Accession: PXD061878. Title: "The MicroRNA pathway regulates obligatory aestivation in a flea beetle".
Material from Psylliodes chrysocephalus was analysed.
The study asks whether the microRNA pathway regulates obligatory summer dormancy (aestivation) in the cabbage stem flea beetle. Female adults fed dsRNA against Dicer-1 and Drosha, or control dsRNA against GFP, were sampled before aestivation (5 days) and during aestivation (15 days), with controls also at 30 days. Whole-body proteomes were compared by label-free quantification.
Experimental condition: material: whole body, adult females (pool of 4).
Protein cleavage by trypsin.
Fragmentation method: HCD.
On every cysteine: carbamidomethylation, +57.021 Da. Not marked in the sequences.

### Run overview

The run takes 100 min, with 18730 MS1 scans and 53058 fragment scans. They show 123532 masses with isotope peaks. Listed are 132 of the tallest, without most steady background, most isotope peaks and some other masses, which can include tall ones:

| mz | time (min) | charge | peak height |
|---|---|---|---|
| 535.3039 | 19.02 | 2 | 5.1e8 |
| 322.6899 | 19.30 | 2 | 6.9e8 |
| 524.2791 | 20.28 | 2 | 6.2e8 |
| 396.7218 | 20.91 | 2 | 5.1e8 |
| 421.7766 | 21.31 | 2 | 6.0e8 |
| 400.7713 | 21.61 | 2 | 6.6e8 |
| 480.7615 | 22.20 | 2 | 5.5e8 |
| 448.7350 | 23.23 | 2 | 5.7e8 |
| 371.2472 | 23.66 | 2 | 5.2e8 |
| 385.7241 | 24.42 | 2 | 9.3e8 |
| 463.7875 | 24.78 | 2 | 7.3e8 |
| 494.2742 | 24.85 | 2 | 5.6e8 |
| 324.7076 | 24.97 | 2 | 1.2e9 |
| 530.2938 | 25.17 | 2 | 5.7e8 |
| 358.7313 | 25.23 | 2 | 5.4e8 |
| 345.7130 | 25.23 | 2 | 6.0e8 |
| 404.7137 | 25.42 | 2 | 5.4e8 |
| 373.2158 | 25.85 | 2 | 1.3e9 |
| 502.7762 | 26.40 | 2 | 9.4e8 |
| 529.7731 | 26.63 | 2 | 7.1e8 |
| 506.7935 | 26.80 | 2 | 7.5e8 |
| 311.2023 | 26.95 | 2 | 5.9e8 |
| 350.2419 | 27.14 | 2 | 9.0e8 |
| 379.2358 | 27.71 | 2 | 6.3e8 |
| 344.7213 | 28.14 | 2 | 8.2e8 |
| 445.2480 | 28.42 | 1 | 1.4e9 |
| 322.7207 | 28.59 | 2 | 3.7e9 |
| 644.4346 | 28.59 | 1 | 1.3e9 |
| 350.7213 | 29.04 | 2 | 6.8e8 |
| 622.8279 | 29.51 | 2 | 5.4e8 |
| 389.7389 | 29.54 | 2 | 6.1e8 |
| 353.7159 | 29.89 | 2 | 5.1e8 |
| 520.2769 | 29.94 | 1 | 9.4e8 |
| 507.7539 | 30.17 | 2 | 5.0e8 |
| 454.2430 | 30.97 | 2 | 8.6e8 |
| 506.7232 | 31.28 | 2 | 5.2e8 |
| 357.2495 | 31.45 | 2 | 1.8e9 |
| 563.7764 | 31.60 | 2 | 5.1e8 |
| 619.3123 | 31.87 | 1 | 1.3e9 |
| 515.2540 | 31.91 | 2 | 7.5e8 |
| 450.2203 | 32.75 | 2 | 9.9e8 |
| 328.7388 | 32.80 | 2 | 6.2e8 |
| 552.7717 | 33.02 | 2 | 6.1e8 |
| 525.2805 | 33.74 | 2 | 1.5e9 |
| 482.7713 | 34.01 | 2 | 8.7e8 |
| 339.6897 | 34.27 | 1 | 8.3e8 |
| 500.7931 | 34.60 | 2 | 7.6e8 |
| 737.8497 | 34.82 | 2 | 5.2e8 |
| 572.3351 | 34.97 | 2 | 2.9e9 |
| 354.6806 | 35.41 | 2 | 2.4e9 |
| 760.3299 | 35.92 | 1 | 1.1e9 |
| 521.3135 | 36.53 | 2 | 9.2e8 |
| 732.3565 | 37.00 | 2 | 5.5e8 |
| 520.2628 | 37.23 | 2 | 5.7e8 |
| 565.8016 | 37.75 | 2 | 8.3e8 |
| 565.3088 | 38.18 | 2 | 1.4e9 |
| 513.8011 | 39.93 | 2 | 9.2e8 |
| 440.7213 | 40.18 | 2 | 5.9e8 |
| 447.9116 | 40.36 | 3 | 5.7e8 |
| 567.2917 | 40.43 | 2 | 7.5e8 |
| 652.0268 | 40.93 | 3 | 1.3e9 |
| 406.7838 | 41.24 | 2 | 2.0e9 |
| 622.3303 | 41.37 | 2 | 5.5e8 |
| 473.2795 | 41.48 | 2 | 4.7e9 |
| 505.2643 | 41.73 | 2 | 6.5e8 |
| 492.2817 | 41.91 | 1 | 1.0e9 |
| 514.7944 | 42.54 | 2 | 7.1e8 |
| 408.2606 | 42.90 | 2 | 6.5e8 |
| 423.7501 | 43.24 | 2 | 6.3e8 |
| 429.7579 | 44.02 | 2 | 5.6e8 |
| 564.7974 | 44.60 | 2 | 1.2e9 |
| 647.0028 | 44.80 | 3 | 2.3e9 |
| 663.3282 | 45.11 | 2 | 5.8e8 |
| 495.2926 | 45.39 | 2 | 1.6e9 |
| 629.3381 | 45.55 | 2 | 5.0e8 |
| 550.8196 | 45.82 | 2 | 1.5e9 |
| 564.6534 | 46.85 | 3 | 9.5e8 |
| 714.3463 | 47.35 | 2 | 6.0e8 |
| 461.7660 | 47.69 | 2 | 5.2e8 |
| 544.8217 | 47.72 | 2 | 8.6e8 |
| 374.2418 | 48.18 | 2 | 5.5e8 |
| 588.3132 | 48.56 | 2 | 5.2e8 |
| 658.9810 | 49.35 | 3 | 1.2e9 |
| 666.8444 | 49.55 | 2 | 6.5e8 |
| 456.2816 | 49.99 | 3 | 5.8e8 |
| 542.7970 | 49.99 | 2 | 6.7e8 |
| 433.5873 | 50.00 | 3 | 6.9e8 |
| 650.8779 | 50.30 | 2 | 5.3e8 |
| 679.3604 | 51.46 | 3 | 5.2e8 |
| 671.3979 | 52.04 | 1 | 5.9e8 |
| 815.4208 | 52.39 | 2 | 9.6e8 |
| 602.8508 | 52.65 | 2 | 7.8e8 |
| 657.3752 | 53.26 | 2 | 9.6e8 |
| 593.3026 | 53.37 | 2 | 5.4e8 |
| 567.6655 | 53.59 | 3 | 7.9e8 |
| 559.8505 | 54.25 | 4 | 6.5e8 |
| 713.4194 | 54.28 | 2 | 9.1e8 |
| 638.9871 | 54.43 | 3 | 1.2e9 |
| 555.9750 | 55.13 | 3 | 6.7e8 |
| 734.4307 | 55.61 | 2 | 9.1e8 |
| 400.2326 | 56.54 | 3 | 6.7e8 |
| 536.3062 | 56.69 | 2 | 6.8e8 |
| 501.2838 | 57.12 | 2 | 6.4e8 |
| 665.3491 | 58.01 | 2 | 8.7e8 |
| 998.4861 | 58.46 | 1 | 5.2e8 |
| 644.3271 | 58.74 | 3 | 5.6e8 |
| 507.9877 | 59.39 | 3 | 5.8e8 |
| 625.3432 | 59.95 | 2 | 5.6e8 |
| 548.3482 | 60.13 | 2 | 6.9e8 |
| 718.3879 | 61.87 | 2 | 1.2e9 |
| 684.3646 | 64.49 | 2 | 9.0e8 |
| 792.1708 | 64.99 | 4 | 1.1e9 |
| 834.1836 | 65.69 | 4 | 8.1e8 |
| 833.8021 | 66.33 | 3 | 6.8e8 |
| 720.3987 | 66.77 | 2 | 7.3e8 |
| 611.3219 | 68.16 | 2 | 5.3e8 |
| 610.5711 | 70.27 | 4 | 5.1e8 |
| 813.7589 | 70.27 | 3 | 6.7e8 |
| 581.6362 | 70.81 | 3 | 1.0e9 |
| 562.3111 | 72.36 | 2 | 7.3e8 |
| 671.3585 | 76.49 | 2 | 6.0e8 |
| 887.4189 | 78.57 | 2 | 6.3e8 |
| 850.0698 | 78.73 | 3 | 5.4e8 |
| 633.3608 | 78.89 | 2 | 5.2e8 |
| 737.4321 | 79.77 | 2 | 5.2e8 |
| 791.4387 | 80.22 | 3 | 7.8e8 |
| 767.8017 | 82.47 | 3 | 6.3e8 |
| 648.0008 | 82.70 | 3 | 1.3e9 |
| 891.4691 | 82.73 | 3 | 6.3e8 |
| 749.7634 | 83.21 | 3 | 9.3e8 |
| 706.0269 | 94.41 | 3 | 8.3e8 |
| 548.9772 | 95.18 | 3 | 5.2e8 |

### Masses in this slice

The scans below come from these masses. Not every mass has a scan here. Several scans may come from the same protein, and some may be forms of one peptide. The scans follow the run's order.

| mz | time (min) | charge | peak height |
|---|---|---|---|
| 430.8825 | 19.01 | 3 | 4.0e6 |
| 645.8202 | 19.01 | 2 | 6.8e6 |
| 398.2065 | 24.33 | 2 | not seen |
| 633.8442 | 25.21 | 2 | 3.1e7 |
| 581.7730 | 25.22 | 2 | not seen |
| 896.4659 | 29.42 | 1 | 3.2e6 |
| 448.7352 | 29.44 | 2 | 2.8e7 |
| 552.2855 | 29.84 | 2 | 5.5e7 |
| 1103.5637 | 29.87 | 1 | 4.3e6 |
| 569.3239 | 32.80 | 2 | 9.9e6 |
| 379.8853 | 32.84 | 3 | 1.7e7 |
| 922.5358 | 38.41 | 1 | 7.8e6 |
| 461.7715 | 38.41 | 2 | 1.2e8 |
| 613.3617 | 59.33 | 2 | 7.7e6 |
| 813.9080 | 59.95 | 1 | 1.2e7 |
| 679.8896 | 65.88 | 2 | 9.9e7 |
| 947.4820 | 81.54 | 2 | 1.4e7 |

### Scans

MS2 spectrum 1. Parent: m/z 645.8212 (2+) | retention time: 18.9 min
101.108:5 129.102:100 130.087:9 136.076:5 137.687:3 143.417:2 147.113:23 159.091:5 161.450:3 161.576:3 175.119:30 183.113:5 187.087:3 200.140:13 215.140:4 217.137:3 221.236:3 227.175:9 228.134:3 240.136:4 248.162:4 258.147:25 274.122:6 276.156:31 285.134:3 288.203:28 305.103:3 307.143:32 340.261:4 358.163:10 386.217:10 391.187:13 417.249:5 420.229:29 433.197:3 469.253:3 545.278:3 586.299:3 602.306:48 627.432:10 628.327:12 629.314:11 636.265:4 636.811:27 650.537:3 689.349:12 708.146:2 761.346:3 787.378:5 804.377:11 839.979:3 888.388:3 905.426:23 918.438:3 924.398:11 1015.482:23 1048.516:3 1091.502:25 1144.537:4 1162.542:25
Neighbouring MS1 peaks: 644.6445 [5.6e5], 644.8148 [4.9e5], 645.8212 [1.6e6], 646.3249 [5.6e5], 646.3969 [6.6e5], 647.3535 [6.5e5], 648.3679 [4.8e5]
Likeliest peptide: KAWTDANIDEK (firm)
From: Large ribosomal subunit protein eL14 (PSYICH_LOCUS13605, A0A9P0D647)
Annotation: 101.108 [a1], 129.102 [y1-H2O], 130.087 [y1-NH3], 147.113 [y1], 159.091 [immonium W], 183.113 [b2-NH3], 200.140 [b2], 228.134 [internal-NI], 258.147 [y2-H2O], 276.156 [y2], 358.163 [internal-IDE], 386.217 [b3], 391.187 [y3], 469.253 [b4-H2O], 636.811 [precursor-H2O++], 689.349 [y6], 787.378 [b7], 804.377 [y7], 888.388 [y8-NH3], 905.426 [y8], 1015.482 [b9], 1091.502 [y9], 1144.537 [b10], 1162.542 [y10]

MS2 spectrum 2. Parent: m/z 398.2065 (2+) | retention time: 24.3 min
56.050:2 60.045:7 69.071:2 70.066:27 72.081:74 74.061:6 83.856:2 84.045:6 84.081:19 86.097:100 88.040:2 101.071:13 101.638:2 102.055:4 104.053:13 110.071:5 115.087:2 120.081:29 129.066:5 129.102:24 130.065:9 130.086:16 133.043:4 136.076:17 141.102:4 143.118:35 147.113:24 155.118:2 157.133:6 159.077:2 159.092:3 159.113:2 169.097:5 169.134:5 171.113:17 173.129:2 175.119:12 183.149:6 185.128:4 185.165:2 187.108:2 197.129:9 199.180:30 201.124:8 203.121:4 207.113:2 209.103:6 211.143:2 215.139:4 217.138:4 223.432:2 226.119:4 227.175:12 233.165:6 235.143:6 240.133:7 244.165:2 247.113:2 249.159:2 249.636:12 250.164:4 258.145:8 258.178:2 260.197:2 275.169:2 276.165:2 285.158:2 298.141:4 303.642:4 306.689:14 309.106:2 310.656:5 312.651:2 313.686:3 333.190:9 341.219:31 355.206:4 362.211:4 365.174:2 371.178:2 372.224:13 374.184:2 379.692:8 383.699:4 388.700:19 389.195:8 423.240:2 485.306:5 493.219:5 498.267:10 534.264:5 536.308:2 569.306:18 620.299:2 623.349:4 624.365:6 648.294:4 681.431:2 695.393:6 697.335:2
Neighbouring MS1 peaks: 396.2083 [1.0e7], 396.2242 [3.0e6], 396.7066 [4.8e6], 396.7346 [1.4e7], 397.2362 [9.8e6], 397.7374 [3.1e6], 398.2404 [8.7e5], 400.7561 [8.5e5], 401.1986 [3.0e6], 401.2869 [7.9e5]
Likeliest peptide: no peptide assigned

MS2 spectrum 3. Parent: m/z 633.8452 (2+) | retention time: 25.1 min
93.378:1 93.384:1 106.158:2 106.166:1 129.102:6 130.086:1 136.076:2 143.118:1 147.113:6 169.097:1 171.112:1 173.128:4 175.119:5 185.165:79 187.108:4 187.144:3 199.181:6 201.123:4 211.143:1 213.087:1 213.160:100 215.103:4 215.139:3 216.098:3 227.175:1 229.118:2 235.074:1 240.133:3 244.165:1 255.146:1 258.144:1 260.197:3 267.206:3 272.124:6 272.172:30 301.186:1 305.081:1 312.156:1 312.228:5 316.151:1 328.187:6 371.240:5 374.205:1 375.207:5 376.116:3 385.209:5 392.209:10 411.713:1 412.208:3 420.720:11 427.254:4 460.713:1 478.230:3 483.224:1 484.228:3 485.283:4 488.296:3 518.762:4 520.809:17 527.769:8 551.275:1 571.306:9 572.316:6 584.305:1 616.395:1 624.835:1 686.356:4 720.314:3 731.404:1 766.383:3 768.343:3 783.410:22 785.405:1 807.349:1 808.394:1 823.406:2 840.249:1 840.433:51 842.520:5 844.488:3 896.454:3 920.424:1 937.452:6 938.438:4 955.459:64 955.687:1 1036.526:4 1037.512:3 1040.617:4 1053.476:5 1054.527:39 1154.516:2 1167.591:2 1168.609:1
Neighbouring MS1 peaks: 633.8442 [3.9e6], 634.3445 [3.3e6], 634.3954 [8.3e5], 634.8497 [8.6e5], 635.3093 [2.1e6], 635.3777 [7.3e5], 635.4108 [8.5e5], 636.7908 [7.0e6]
Likeliest peptide: VLVDGPNSNVPR (firm)
From: Large ribosomal subunit protein eL14 (PSYICH_LOCUS13605, A0A9P0D647)
Annotation: 175.119 [y1], 185.165 [a2], 187.108 [internal-VD-CO], 213.160 [b2], 215.103 [internal-VD], 255.146 [y2-NH3], 272.124 [internal-VDG], 272.172 [y2], 312.228 [b3], 328.187 [internal-LVD], 371.240 [y3], 385.209 [internal-LVDG], 392.209 [y7++], 411.713 [y8-H2O++], 412.208 [y8-NH3++], 420.720 [y8++], 427.254 [b4], 478.230 [y9++], 485.283 [y4], 518.762 [y10-H2O++], 527.769 [y10++], 572.316 [y5], 584.305 [y11++], 624.835 [precursor-H2O++], 686.356 [y6], 766.383 [y7-NH3], 783.410 [y7], 823.406 [y8-NH3], 840.433 [y8], 896.454 [b9], 937.452 [y9-H2O], 938.438 [y9-NH3], 955.459 [y9], 1036.526 [y10-H2O], 1054.527 [y10]

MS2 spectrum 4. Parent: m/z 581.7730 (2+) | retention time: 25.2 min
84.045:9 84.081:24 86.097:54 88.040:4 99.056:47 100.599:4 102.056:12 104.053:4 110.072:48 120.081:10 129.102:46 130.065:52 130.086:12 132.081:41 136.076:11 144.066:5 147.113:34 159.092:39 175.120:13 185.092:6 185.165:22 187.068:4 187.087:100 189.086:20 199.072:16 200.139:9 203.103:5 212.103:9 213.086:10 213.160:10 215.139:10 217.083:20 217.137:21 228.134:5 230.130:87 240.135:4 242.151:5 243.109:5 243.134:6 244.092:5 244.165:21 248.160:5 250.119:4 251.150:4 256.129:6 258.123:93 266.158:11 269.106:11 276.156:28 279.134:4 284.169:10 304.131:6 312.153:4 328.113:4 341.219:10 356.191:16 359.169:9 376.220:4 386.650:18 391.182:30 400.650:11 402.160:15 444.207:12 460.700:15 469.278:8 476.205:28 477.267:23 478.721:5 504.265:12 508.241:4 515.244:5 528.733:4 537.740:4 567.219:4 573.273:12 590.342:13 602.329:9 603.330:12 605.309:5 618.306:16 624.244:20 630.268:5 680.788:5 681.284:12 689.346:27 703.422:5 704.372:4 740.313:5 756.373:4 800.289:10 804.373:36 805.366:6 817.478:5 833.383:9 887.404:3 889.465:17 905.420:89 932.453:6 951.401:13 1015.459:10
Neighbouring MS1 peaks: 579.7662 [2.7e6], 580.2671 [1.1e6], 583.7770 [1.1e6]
Relative to scan 1, this peptide measures about 128.10 Da lighter. Recurring here: that scan's y1, y2, y3, y6, y7 and y8. Moved by the same mass: scan 1's b3 to 258.123 (b2 here).
Likeliest peptide: AWTDANIDEK (firm)
From: Large ribosomal subunit protein eL14 (PSYICH_LOCUS13605, A0A9P0D647)
Annotation: 84.045 [immonium E-H2O], 84.081 [immonium K-NH3], 86.097 [immonium L/I], 88.040 [immonium D], 102.056 [immonium E], 129.102 [y1-H2O], 130.086 [y1-NH3], 147.113 [y1], 159.092 [immonium W], 230.130 [a2], 258.123 [b2], 276.156 [y2], 359.169 [b3], 391.182 [y3], 402.160 [internal-TDAN], 444.207 [y8-H2O++], 504.265 [y4], 537.740 [y9-NH3++], 618.306 [y5], 689.346 [y6], 804.373 [y7], 905.420 [y8]

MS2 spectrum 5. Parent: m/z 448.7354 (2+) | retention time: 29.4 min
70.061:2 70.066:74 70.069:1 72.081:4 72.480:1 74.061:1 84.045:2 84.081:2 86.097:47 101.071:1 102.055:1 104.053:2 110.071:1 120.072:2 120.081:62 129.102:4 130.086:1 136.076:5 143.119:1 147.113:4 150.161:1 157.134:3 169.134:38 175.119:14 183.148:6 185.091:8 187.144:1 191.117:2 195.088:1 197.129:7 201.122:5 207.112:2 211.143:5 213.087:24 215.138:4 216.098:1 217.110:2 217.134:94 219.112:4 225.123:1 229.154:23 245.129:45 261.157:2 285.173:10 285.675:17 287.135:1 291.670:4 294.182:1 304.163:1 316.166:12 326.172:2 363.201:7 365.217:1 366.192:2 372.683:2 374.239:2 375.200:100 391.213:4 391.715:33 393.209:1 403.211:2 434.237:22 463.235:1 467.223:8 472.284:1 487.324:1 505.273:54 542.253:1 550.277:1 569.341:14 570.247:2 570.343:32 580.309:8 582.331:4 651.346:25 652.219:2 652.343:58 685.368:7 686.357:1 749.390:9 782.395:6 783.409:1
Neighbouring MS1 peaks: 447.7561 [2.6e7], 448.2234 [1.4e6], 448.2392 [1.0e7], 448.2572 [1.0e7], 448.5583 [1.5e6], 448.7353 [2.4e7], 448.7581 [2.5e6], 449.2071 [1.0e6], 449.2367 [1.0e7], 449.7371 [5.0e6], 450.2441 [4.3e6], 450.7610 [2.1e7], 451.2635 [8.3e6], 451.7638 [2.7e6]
Likeliest peptide: FPFAASTR (firm)
From: Large ribosomal subunit protein eL14 (PSYICH_LOCUS13605, A0A9P0D647)
Annotation: 70.066 [immonium P], 74.061 [immonium T], 120.081 [immonium F], 175.119 [y1], 191.117 [internal-FA-CO], 217.134 [a2], 219.112 [internal-FA], 245.129 [b2], 316.166 [internal-PFA], 363.201 [y3], 366.192 [y7-H2O++], 375.200 [y7++], 434.237 [y4], 463.235 [b4], 505.273 [y5], 652.343 [y6], 749.390 [y7]

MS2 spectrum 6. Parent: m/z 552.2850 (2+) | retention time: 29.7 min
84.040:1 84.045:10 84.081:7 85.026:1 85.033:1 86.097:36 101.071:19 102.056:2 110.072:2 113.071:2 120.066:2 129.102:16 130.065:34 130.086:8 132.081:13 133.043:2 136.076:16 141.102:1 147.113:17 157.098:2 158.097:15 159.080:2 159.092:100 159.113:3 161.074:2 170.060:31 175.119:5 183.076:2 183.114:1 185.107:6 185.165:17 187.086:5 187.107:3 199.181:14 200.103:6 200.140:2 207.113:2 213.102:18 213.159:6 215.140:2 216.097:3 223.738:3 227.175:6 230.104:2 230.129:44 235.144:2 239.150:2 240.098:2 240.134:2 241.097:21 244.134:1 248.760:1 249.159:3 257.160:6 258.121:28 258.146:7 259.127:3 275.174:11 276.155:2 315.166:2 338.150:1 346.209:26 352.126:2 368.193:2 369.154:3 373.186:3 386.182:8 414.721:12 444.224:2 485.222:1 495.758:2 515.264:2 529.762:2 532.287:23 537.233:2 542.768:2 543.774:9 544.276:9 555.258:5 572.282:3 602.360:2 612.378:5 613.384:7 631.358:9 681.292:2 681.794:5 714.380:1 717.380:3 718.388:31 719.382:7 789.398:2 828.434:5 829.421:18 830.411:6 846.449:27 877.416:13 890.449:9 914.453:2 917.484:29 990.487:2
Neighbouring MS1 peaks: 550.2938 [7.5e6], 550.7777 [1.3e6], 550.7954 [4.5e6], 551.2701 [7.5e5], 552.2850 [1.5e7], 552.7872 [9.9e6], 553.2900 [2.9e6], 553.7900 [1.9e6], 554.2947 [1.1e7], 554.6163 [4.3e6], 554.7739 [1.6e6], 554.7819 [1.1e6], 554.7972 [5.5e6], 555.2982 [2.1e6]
Likeliest peptide: WAQSVWAQK (firm)
From: Large ribosomal subunit protein eL14 (PSYICH_LOCUS13605, A0A9P0D647)
Annotation: 84.045 [immonium Q-NH3], 84.081 [immonium K-NH3], 101.071 [immonium Q], 129.102 [y1-H2O], 130.086 [y1-NH3], 147.113 [y1], 159.092 [immonium W], 159.113 [internal-SV-CO], 187.107 [internal-SV], 200.103 [internal-AQ], 216.097 [internal-QS], 230.129 [a2], 257.160 [y2-H2O], 258.121 [b2], 258.146 [y2-NH3], 275.174 [y2], 315.166 [internal-QSV], 346.209 [y3], 369.154 [b3-NH3], 373.186 [internal-SVW], 386.182 [b3], 414.721 [y7-H2O++], 444.224 [internal-SVWA], 515.264 [y4-NH3], 532.287 [y4], 543.774 [precursor-NH3++], 544.276 [precursor-NH3++ isotope], 555.258 [b5-NH3], 572.282 [b5], 631.358 [y5], 718.388 [y6], 828.434 [y7-H2O], 829.421 [y7-NH3], 846.449 [y7], 917.484 [y8]

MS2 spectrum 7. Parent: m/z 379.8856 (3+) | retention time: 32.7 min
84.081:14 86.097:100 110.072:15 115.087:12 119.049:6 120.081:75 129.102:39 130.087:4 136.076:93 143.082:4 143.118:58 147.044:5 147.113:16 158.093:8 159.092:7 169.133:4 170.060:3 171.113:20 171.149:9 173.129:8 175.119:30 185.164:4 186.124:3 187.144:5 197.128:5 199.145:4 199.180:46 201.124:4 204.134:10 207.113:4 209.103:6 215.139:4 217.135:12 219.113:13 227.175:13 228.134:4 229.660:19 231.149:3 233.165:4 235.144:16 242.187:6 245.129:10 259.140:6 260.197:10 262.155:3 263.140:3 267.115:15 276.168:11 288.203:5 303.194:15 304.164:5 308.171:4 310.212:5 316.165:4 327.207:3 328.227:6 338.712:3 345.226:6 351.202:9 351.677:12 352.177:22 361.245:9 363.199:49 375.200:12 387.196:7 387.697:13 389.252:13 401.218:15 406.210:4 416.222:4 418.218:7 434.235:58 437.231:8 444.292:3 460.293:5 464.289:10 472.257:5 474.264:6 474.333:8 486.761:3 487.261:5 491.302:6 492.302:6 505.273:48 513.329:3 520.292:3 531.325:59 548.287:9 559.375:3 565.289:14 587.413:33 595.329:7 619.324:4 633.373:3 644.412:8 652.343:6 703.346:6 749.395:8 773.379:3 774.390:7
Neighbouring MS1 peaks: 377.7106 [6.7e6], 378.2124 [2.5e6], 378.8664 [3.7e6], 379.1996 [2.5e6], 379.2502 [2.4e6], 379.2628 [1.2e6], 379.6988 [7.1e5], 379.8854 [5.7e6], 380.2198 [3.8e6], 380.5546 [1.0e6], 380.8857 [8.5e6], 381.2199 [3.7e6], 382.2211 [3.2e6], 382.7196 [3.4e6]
Against scan 5, this peptide measures about 241.18 Da heavier. Shared peaks include that scan's y1, y3, y4, y5, y6, y7 and y7++.
Likeliest peptide: IKFPFAASTR (firm)
From: Large ribosomal subunit protein eL14 (PSYICH_LOCUS13605, A0A9P0D647)
Annotation: 84.081 [immonium K-NH3], 86.097 [immonium L/I], 120.081 [immonium F], 158.093 [y1-NH3], 175.119 [y1], 186.124 [b3-H2O++], 235.144 [b4-NH3++], 242.187 [b2], 259.140 [y2-NH3], 276.168 [y2], 316.165 [internal-PFA], 363.199 [y3], 375.200 [y7++], 389.252 [b3], 416.222 [y4-H2O], 434.235 [y4], 487.261 [y5-H2O], 505.273 [y5], 520.292 [internal-KFPF], 633.373 [b5], 652.343 [y6], 749.395 [y7]

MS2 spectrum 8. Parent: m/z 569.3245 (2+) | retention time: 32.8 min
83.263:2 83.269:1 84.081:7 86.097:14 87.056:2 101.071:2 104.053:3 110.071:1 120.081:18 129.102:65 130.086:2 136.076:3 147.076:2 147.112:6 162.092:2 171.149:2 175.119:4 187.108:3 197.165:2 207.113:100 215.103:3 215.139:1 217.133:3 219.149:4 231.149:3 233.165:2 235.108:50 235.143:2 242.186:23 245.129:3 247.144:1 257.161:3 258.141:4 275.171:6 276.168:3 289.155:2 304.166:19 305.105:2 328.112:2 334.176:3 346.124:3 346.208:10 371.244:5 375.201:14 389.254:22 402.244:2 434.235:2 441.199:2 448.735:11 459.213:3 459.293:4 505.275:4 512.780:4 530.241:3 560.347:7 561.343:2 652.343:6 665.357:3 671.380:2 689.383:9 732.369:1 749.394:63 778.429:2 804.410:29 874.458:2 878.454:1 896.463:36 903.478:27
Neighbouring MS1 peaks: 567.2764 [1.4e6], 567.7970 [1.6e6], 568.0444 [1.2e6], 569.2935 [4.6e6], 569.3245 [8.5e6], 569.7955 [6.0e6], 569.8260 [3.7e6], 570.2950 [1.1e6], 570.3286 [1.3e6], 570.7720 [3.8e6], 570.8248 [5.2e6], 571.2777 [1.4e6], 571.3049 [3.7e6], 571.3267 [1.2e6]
The same neutral mass as scan 7, at another charge and at about the same time. The peaks in common include that scan's b3, y1, y2, y4, y5, y6, y7 and y7++.
Likeliest peptide: IKFPFAASTR (firm)
From: Large ribosomal subunit protein eL14 (PSYICH_LOCUS13605, A0A9P0D647)
Annotation: 84.081 [immonium K-NH3], 86.097 [immonium L/I], 120.081 [immonium F], 175.119 [y1], 242.186 [b2], 276.168 [y2], 371.244 [b3-H2O], 375.201 [y7++], 389.254 [b3], 434.235 [y4], 448.735 [y8++], 505.275 [y5], 512.780 [y9++], 652.343 [y6], 732.369 [y7-NH3], 749.394 [y7], 878.454 [y8-H2O], 896.463 [y8]
Further peaks fit a co-eluting peptide: SFVDETLAQK [z=2] - 147.112 [y1], 235.108 [b2], 275.171 [y2], 334.176 [b3], 346.208 [y3], 459.293 [y4], 689.383 [y6], 804.410 [y7], 903.478 [y8]

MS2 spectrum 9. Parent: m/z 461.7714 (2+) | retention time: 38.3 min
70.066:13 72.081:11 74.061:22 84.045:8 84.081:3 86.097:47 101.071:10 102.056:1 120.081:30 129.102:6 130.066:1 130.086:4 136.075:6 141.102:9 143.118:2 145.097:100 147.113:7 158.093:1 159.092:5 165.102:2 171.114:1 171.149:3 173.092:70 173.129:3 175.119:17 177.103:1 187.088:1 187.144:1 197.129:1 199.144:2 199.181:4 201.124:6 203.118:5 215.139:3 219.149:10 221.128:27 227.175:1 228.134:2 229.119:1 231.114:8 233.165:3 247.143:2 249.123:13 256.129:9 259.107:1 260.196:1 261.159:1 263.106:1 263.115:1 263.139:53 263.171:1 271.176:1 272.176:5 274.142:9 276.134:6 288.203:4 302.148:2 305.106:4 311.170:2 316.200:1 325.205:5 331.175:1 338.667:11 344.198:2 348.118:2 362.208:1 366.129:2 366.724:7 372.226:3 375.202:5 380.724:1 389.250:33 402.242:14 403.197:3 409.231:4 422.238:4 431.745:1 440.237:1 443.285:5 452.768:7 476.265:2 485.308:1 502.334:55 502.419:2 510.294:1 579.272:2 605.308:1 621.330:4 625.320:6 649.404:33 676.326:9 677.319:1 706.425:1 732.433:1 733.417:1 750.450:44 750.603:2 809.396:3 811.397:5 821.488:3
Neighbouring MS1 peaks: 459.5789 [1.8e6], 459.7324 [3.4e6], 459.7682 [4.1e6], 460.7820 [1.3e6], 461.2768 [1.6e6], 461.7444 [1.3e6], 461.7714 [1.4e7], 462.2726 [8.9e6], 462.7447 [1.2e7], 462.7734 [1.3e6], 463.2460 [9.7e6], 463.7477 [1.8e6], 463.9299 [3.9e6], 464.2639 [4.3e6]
Likeliest peptide: TATFLTLR (firm)
From: Large ribosomal subunit protein eL14 (PSYICH_LOCUS13605, A0A9P0D647)
Annotation: 74.061 [a1], 86.097 [immonium L/I], 120.081 [immonium F], 145.097 [a2], 158.093 [y1-NH3], 173.092 [b2], 175.119 [y1], 187.144 [internal-LT-CO], 197.129 [internal-LT-H2O], 215.139 [internal-LT], 221.128 [internal-TF-CO], 231.114 [internal-TF-H2O], 233.165 [internal-FL-CO], 249.123 [internal-TF], 256.129 [b3-H2O], 261.159 [internal-FL], 271.176 [y2-NH3], 274.142 [b3], 288.203 [y2], 316.200 [y5-H2O++], 325.205 [y5++], 344.198 [internal-TFL-H2O], 362.208 [internal-TFL], 366.724 [y6-H2O++], 372.226 [y3-NH3], 389.250 [y3], 402.242 [y7-H2O++], 403.197 [b4-H2O], 452.768 [precursor-H2O++], 485.308 [y4-NH3], 502.334 [y4], 649.404 [y5], 732.433 [y6-H2O], 733.417 [y6-NH3], 750.450 [y6], 821.488 [y7]

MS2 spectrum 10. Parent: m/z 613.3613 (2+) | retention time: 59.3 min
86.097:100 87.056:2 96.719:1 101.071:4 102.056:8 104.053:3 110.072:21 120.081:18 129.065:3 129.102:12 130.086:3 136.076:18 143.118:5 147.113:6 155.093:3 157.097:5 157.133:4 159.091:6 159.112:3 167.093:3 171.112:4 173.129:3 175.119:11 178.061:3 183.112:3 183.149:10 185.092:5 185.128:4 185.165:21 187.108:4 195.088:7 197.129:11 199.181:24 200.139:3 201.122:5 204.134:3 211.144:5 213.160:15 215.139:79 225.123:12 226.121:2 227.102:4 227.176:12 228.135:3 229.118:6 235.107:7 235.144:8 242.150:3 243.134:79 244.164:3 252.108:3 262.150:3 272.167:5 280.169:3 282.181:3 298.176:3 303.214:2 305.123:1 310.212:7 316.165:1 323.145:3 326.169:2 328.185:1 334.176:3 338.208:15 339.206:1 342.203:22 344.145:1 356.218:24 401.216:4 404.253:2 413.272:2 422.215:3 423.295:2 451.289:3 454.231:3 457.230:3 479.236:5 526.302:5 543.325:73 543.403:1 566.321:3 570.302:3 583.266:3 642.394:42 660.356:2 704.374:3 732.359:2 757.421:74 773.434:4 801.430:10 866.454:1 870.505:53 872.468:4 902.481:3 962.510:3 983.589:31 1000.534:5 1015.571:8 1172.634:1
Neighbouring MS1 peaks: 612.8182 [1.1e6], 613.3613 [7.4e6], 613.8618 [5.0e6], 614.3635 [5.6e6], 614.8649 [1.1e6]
Likeliest peptide: no confident match

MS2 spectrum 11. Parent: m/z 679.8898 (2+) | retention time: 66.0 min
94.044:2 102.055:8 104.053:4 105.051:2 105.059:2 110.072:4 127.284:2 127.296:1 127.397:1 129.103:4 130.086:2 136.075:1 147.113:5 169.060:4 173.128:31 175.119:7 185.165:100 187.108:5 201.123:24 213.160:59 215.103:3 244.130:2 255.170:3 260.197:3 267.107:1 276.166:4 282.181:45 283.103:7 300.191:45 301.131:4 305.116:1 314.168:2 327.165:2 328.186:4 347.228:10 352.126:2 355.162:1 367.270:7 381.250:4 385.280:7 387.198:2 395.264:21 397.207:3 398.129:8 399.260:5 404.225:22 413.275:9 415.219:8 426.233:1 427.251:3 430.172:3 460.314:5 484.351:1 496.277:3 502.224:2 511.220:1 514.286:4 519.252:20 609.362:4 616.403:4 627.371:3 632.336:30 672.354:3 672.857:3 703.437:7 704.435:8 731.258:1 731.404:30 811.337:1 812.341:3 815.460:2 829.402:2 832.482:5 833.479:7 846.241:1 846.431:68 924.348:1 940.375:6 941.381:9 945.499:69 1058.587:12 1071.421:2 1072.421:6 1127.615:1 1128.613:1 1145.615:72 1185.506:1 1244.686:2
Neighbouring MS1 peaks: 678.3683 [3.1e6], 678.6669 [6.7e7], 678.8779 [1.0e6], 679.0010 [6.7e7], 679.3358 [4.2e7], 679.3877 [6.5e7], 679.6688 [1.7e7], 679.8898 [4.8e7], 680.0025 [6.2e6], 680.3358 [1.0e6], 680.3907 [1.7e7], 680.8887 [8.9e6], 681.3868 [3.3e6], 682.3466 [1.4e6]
Likeliest peptide: LVSIVDVIDQTR with an M+1 precursor (firm)
From: Large ribosomal subunit protein eL14 (PSYICH_LOCUS13605, A0A9P0D647)
Annotation: 173.128 [internal-SI-CO], 175.119 [y1], 185.165 [a2], 187.108 [internal-VS], 201.123 [internal-SI], 213.160 [b2], 215.103 [internal-VD], 276.166 [y2], 282.181 [b3-H2O], 300.191 [b3], 314.168 [internal-VDV], 328.186 [internal-IVD], 385.280 [a4], 387.198 [y3-NH3], 395.264 [b4-H2O], 399.260 [internal-VSIV], 404.225 [y3], 413.275 [b4], 415.219 [internal-SIVD], 502.224 [y4-NH3], 519.252 [y4], 609.362 [b6-H2O], 627.371 [b6], 632.336 [y5], 731.404 [y6], 829.402 [y7-NH3], 846.431 [y7], 945.499 [y8], 1058.587 [y9], 1145.615 [y10], 1244.686 [y11]

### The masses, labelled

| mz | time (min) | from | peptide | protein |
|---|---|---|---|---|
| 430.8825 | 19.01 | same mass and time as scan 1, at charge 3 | KAWTDANIDEK | Large ribosomal subunit protein eL14 (A0A9P0D647) |
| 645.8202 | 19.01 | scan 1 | KAWTDANIDEK | Large ribosomal subunit protein eL14 (A0A9P0D647) |
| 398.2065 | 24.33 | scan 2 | not assigned | - |
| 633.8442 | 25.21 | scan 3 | VLVDGPNSNVPR | Large ribosomal subunit protein eL14 (A0A9P0D647) |
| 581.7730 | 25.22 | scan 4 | AWTDANIDEK | Large ribosomal subunit protein eL14 (A0A9P0D647) |
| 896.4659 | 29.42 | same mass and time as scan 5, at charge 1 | FPFAASTR | Large ribosomal subunit protein eL14 (A0A9P0D647) |
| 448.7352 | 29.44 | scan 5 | FPFAASTR | Large ribosomal subunit protein eL14 (A0A9P0D647) |
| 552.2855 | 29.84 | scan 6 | WAQSVWAQK | Large ribosomal subunit protein eL14 (A0A9P0D647) |
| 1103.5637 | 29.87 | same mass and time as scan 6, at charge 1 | WAQSVWAQK | Large ribosomal subunit protein eL14 (A0A9P0D647) |
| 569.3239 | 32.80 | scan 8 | IKFPFAASTR | Large ribosomal subunit protein eL14 (A0A9P0D647) |
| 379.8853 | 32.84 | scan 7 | IKFPFAASTR | Large ribosomal subunit protein eL14 (A0A9P0D647) |
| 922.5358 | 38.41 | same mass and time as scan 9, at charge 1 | TATFLTLR | Large ribosomal subunit protein eL14 (A0A9P0D647) |
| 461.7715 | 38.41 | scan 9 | TATFLTLR | Large ribosomal subunit protein eL14 (A0A9P0D647) |
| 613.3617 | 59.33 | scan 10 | not assigned | - |
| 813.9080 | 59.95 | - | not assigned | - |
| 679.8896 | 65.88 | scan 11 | LVSIVDVIDQTR with an M+1 precursor | Large ribosomal subunit protein eL14 (A0A9P0D647) |
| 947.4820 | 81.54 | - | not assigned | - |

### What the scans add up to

- Scans 1, 3, 4, 5, 6, 7, 8, 9 and 11: 8 peptides of Large ribosomal subunit protein eL14 (PSYICH_LOCUS13605, A0A9P0D647). These scans cover residues 57-80, 95-104, 108-127 and 157-164 of its 203 residues.